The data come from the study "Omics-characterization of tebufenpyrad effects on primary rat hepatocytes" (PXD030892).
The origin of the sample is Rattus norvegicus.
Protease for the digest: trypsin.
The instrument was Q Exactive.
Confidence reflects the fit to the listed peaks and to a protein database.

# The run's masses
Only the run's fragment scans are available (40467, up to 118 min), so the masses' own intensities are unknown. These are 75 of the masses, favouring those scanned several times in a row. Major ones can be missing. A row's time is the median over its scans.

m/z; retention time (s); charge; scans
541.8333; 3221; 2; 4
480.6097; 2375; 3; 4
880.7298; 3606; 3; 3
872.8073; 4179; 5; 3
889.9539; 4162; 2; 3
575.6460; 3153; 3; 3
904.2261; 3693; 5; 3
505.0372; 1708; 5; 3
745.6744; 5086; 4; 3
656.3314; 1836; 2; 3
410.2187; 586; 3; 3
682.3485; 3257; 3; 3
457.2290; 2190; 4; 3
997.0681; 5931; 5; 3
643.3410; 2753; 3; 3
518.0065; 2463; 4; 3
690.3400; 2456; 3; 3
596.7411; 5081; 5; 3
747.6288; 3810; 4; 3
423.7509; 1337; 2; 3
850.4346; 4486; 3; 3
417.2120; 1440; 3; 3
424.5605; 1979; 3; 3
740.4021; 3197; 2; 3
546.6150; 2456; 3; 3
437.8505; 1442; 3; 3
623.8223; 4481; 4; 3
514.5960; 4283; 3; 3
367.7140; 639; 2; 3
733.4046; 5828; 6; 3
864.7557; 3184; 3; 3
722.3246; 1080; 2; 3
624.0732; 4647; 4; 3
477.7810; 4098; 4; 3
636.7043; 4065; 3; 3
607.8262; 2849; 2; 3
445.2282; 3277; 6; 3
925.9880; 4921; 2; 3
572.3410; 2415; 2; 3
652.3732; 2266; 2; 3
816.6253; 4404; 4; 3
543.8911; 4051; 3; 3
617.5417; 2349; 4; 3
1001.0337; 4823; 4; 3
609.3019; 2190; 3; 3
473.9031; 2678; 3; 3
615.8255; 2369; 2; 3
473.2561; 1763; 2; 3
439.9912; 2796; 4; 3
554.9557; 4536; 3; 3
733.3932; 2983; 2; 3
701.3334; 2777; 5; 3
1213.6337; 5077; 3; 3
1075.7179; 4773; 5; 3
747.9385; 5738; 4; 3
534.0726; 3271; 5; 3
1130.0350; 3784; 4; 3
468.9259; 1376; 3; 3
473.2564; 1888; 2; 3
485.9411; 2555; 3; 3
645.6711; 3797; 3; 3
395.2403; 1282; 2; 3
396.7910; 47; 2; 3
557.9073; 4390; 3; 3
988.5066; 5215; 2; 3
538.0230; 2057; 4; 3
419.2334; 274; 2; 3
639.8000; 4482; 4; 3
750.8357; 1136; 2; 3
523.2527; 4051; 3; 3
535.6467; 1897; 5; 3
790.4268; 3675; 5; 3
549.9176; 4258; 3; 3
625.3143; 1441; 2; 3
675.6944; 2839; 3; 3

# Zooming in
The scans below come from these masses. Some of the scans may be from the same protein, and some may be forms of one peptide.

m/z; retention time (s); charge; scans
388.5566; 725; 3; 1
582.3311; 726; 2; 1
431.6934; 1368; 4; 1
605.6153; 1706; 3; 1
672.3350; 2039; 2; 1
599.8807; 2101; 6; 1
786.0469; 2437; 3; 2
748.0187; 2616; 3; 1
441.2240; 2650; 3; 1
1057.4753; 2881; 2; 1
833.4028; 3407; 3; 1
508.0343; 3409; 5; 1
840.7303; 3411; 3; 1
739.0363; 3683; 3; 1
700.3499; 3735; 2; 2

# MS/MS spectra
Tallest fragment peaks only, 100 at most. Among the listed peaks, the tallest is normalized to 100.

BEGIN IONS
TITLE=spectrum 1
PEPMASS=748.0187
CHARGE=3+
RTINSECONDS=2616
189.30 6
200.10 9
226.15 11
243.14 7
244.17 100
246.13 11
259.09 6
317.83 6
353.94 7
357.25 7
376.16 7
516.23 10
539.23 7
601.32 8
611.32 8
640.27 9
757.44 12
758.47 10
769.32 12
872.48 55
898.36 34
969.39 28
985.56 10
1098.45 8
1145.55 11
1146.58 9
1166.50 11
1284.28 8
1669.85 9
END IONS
Ions assigned:
y2: 244.17
y8: 872.48
b7: 898.36
b8: 969.39
b6: 769.32
y7: 757.44
y2-H2O: 226.15
y9: 985.56
int(AQ): 200.10
b5: 640.27
b4: 539.23
y3: 357.25
b3: 376.16
int(EE): 259.09
Putative peptide: KC[+57.0215]SYTEEAQC[+57.0215]IDGTIEIPK, probability 99%

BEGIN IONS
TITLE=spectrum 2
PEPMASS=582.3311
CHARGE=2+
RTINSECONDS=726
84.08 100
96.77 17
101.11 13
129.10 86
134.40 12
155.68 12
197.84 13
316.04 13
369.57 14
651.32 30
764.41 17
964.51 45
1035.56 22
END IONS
Ions assigned:
immonium K-NH3: 84.08
y8: 964.51
y5: 651.32
y9: 1035.56
y6: 764.41
a1: 101.11
Putative peptide: KATVLYQGQR, probability 90%

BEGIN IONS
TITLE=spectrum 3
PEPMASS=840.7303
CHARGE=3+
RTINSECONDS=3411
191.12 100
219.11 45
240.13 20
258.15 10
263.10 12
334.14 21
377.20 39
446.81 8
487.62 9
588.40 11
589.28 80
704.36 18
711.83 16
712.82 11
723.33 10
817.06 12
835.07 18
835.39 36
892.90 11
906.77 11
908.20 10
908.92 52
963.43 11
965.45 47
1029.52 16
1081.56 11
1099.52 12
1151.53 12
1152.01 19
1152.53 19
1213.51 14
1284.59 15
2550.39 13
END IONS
Ions assigned:
a2: 191.12
y5: 589.28
y15^2: 908.92
y16^2: 965.45
b2: 219.11
y3: 377.20
y14^2: 835.39
b3: 334.14
b6: 704.36
y17^2: 1029.52
y11: 1284.59
y19^2: 1151.53
int(FD): 263.10
y8: 963.43
y2-H2O: 258.15
Putative peptide: AFDEKLFTFHADIC[+57.0215]TLPDTEK and a sodium ion in place of a proton (+21.982 Da), position not fixed by the fragments, probability 90%

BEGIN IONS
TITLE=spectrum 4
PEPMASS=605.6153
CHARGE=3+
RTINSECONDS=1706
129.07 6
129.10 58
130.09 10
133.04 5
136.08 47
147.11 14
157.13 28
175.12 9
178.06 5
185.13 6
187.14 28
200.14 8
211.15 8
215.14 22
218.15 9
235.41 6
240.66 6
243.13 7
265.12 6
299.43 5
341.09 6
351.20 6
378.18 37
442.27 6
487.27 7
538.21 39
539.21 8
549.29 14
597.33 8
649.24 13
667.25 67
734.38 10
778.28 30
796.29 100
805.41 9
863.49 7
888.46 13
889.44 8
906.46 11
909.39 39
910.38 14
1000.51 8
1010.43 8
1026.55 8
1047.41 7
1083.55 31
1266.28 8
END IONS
Ions assigned:
y6: 796.29
y5: 667.25
y1-H2O: 129.10
immonium Y: 136.08
y7: 909.39
y4: 538.21
y3: 378.18
y6-H2O: 778.28
int(TL-CO): 187.14
a2: 157.13
int(TL): 215.14
y1: 147.11
b8-H2O: 888.46
y5-H2O: 649.24
b8: 906.46
y1-NH3: 130.09
b6: 734.38
y2: 218.15
b7: 805.41
y8: 1010.43
y2-H2O: 200.14
b8-NH3: 889.44
int(LE): 243.13
b2: 185.13
b4: 442.27
immonium C(cam): 133.04
Putative peptide: LAKEYEATLEEC[+57.0215]C[+57.0215]AK, probability 99%

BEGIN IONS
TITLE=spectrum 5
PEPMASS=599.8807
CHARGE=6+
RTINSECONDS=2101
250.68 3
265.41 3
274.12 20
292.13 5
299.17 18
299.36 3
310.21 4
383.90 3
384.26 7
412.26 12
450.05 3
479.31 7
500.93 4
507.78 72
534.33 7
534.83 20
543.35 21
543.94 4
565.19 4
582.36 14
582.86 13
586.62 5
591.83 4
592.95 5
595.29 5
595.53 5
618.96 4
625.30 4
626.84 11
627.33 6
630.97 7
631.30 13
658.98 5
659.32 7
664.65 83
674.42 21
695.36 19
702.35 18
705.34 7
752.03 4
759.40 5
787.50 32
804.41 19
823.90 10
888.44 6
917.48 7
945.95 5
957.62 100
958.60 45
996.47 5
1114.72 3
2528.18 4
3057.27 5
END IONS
Ions assigned: nothing assigned
Putative peptide: no reliable match

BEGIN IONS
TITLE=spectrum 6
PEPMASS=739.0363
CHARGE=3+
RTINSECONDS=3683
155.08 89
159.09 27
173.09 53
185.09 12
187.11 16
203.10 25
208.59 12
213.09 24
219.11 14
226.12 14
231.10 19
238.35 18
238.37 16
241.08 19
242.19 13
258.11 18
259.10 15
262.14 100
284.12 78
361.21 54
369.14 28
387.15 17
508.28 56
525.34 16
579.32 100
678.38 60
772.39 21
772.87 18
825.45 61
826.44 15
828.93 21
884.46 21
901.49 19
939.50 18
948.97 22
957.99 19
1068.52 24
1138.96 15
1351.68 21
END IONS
Ions assigned:
y2: 262.14
y5: 579.32
b2-H2O: 155.08
b3-H2O: 284.12
y7: 825.45
y6: 678.38
y4: 508.28
y3: 361.21
b2: 173.09
int(EEQ-H2O): 369.14
int(TE-CO): 203.10
y9: 1068.52
int(TE-H2O): 213.09
y16-NH3^2: 948.97
y14^2: 828.93
y15-NH3^2: 884.46
y13^2: 772.39
int(TE): 231.10
y8: 939.50
int(EQ): 258.11
int(EEQ): 387.15
int(AF): 219.11
int(LK): 242.19
Putative peptide: ATEEQLKTVM[+15.9949]ENFVAFVDK, probability 99%

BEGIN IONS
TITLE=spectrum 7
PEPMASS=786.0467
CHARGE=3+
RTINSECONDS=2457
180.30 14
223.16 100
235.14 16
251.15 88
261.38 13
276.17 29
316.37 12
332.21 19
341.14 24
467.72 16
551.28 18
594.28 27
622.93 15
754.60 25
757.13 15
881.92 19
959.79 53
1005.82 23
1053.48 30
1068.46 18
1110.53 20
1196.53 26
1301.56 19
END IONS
Ions assigned:
a2: 223.16
b2: 251.15
y17^2: 1053.48
b5: 594.28
y9: 1196.53
int(PQN[+0.9840]): 341.14
b3-H2O: 332.21
y14^2: 881.92
y8: 1068.46
y4: 551.28
b8^2: 467.72
Putative peptide: HLVDEPQN[+0.9840]LIKQNC[+57.0215]DQFEK, probability 70%; else HLVDEPQ[+0.9840]NLIKQNC[+57.0215]DQFEK, probability 15%
Too few site-determining ions to place the modification firmly.

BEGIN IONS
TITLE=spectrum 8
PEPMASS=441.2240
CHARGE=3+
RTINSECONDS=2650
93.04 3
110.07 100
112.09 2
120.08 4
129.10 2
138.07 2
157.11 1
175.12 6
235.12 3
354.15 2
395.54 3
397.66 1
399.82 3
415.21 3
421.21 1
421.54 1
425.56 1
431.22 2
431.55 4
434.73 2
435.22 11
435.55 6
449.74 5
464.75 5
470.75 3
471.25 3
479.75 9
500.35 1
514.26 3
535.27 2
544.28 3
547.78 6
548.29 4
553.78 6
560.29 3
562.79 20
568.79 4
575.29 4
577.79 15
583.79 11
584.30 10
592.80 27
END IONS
Ions assigned: nothing assigned
Putative peptide: no reliable match

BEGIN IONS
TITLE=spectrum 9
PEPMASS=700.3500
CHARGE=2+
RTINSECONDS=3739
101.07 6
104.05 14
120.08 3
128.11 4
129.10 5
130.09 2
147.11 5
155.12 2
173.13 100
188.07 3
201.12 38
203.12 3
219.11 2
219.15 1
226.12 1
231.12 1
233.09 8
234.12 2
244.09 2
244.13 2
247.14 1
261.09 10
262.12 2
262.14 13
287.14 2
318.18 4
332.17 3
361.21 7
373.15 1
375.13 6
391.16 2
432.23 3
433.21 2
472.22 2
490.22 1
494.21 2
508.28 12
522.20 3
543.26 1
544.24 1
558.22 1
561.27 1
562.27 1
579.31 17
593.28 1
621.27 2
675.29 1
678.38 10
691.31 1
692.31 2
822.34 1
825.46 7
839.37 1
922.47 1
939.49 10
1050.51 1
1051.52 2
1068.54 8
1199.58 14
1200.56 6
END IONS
Relative to scan 6, this peptide measures about 815.40 Da lighter. The peaks in common include that scan's y2, y3, y4, y5, y6, y7, y8 and y9.
Ions assigned:
a2: 173.13
b2: 201.12
y5: 579.31
y10: 1199.58
immonium M: 104.05
y2: 262.14
y4: 508.28
y8: 939.49
y6: 678.38
int(ME): 261.09
y9: 1068.54
int(ME-CO): 233.09
y3: 361.21
y7: 825.46
int(MEN): 375.13
y1: 147.11
y1-H2O: 129.10
int(FVA): 318.18
int(MENF): 522.20
b3: 332.17
immonium F: 120.08
int(NFVA): 432.23
int(VM-CO): 203.12
int(AF): 219.11
int(EN): 244.09
y1-NH3: 130.09
y2-H2O: 244.13
int(ENF): 391.16
y9-NH3: 1051.52
int(AFVD): 433.21
int(FV): 247.14
y9-H2O: 1050.51
y8-NH3: 922.47
int(VM): 231.12
b5-NH3: 558.22
Putative peptide: TVMENFVAFVDK, probability 99%

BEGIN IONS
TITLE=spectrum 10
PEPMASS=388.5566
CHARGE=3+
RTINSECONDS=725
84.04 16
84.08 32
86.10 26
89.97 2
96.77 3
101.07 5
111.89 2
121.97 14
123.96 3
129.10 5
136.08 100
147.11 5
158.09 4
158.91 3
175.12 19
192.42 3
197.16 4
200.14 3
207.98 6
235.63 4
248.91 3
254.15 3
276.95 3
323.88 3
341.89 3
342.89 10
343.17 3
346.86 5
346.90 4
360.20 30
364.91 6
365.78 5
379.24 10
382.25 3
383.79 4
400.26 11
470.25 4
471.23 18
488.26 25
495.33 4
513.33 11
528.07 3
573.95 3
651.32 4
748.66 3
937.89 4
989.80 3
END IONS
Ions assigned:
immonium Y: 136.08
immonium K-NH3: 84.08
y3: 360.20
immonium L/I: 86.10
y4: 488.26
y1: 175.12
y4-NH3: 471.23
immonium Q-NH3: 84.04
b5: 513.33
b4: 400.26
immonium Q: 101.07
b5-H2O: 495.33
y1-NH3: 158.09
y5: 651.32
b2: 200.14
y3-NH3: 343.17
b4-H2O: 382.25
Putative peptide: KATVLYQGQR, probability 99%

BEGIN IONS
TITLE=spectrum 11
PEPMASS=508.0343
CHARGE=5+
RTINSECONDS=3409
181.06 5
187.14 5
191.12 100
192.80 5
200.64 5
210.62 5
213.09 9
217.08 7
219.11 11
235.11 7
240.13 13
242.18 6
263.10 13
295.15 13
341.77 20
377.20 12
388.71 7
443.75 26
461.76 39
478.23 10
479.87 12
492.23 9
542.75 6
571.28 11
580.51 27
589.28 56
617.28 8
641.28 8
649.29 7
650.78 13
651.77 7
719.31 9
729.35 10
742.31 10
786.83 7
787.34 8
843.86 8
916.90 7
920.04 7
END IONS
Ions assigned:
a2: 191.12
y5: 589.28
y11^2: 650.78
y5^2: 295.15
int(FD): 263.10
y3: 377.20
y12^3: 479.87
b2: 219.11
y5-H2O: 571.28
y12^2: 719.31
int(PD): 213.09
y4: 492.23
y15^2: 916.90
int(FD-CO): 235.11
y16^3: 649.29
int(DT): 217.08
Putative peptide: AFDEKLFTFHADIC[+57.0215]TLPDTEK and a calcium ion in place of two protons (+37.947 Da), position not fixed by the fragments, probability 40%

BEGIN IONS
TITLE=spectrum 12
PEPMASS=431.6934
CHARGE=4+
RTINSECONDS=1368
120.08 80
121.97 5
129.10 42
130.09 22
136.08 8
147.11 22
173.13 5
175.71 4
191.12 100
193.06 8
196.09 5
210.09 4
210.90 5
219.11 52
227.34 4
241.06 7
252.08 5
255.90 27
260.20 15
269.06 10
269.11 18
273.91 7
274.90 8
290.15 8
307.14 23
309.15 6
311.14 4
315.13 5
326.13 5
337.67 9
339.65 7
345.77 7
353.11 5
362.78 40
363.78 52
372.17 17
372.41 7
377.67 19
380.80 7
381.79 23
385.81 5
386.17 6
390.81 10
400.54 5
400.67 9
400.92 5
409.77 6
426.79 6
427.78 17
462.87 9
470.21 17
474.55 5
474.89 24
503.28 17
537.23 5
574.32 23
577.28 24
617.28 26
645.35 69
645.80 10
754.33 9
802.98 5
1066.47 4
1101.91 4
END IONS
Ions assigned:
immonium F: 120.08
y1-H2O: 129.10
y4: 617.28
y9^2: 577.28
y2: 307.14
y1: 147.11
y1-NH3: 130.09
y5^2: 377.67
y3: 470.21
y10^2: 645.80
y5: 754.33
immonium Y: 136.08
y4^2: 309.15
y13^3: 537.23
y11^3: 474.55
int(MHG): 326.13
Putative peptide: NGMMHGDKVHFYC[+57.0215]K, probability 99%

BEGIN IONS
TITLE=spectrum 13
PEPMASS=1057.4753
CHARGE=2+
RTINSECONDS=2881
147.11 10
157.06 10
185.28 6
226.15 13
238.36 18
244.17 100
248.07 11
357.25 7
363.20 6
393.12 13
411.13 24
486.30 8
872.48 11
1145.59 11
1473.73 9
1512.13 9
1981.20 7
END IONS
Compared with scan 1, this peptide measures about 128.10 Da lighter. Shared peaks include scan 1's y2, y3 and y8. Moved by the same mass: scan 1's b4 to 411.13 (b3 here).
Ions assigned:
y2: 244.17
b3: 411.13
y2-H2O: 226.15
b3-H2O: 393.12
y10: 1145.59
y8: 872.48
b2: 248.07
y1: 147.11
y13: 1473.73
y4: 486.30
y3: 357.25
Putative peptide: C[+57.0215]SYTEEAQC[+57.0215]IDGTIEIPK, probability 99%

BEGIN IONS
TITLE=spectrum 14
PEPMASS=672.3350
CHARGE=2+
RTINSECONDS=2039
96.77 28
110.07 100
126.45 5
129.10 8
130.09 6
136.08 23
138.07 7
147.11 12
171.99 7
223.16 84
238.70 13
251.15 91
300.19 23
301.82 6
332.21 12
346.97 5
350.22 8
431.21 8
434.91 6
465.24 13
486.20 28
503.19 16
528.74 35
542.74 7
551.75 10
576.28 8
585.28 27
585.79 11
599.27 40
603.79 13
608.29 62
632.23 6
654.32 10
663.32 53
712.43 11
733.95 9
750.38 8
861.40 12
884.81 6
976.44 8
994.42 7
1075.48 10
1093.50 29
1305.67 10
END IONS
Ions assigned:
immonium H: 110.07
b2: 251.15
a2: 223.16
parent-H2O^2: 663.32
b10^2: 599.27
b8^2: 486.20
b4: 503.19
b3-H2O: 332.21
y1: 147.11
y6: 712.43
y1-H2O: 129.10
b3: 350.22
y8-H2O: 976.44
b9^2: 542.74
b5: 632.23
y1-NH3: 130.09
Putative peptide: HLVDEPQNLIK with a calcium ion in place of two protons (+37.947 Da); the site is not settled, probability 90%

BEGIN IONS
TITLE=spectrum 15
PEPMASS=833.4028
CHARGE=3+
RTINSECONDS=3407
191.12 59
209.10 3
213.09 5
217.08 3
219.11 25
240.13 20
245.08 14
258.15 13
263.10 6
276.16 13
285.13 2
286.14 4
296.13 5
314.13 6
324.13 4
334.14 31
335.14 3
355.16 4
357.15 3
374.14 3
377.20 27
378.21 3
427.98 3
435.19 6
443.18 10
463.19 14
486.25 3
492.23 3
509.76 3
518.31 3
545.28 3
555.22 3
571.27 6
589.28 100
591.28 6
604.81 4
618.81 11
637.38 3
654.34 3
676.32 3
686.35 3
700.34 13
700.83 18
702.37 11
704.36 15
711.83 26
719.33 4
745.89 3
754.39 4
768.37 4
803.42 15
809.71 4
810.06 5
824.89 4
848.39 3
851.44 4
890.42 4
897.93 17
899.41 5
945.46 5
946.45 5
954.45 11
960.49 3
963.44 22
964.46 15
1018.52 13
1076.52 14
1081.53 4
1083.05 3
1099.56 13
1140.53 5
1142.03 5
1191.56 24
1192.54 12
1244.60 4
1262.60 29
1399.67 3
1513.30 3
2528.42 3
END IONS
Relative to scan 3, the neutral mass is about 21.98 Da lighter. The peaks in common include that scan's b2, b3, b6, y3, y5 and y8. Shifted by that mass, divided by the ion's charge: scan 3's y11 to 1262.60, y15^2 to 897.93, y16^2 to 954.45, y17^2 to 1018.52, y19^2 to 1140.53.
Ions assigned:
y5: 589.28
a2: 191.12
b3: 334.14
y11: 1262.60
y3: 377.20
b12^2: 711.83
b2: 219.11
y10: 1191.56
y8: 963.44
y15^2: 897.93
b6: 704.36
y7: 803.42
y9: 1076.52
int(DE): 245.08
b4: 463.19
y2-H2O: 258.15
y2: 276.16
b9: 1099.56
y17^2: 1018.52
y12^2: 700.34
y6: 702.37
b10^2: 618.81
y16^2: 954.45
int(PDTE): 443.18
b5: 591.28
int(PDT): 314.13
int(FD): 263.10
a4: 435.19
y5-H2O: 571.27
int(PD): 213.09
int(PDT-H2O): 296.13
b16-H2O^2: 946.45
y16-H2O^2: 945.46
y19^2: 1140.53
b9-H2O: 1081.53
b7: 851.44
b15-NH3^2: 890.42
y11-H2O: 1244.60
y5-H2O^2: 286.14
b13^2: 768.37
b6-H2O: 686.35
int(DT): 217.08
y12: 1399.67
y4: 492.23
int(HA): 209.10
y18^2: 1083.05
b14^2: 848.39
int(DEKL): 486.25
int(FH): 285.13
Putative peptide: AFDEKLFTFHADIC[+57.0215]TLPDTEK, probability 99%

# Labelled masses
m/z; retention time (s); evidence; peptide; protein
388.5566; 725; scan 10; KATVLYQGQR; Apoh
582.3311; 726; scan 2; KATVLYQGQR; Apoh
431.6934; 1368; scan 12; NGMMHGDKVHFYC[+57.0215]K; Apoh
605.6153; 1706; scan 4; LAKEYEATLEEC[+57.0215]C[+57.0215]AK; ALB of Bos taurus, a contaminant
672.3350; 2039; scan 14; HLVDEPQNLIK, carrying a calcium ion in place of two protons (+37.947 Da) at an undetermined site; ALB of Bos taurus, a contaminant
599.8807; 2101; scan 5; not assigned; -
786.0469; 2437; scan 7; HLVDEPQN[+0.9840]LIKQNC[+57.0215]DQFEK (site uncertain); ALB of Bos taurus, a contaminant
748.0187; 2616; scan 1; KC[+57.0215]SYTEEAQC[+57.0215]IDGTIEIPK; Apoh
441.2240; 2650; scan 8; not assigned; -
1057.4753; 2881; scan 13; C[+57.0215]SYTEEAQC[+57.0215]IDGTIEIPK; Apoh
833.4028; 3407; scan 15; AFDEKLFTFHADIC[+57.0215]TLPDTEK; ALB of Bos taurus, a contaminant
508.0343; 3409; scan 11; AFDEKLFTFHADIC[+57.0215]TLPDTEK plus a calcium ion in place of two protons (+37.947 Da), site not determined (only a guess); ALB of Bos taurus, a contaminant, if the peptide is right
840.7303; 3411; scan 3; AFDEKLFTFHADIC[+57.0215]TLPDTEK, carrying a sodium ion in place of a proton (+21.982 Da) at an undetermined site; ALB of Bos taurus, a contaminant
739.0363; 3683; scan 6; ATEEQLKTVM[+15.9949]ENFVAFVDK; ALB of Bos taurus, a contaminant
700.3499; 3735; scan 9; TVMENFVAFVDK; ALB of Bos taurus, a contaminant

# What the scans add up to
- Scans 1, 2, 10, 12 and 13: 4 peptides of Beta-2-glycoprotein 1 (Apoh, A6HK92). These scans cover residues 270-279, 288-301 and 306-324 of its 345 residues.
- Scans 3, 4, 6, 7, 9, 14 and 15: 6 peptides of Albumin (ALB, P02769, Bos taurus), a common contaminant. These scans cover residues 372-386, 402-420, 524-544 and 562-580 of its 607 residues. Scan 11 may belong here too.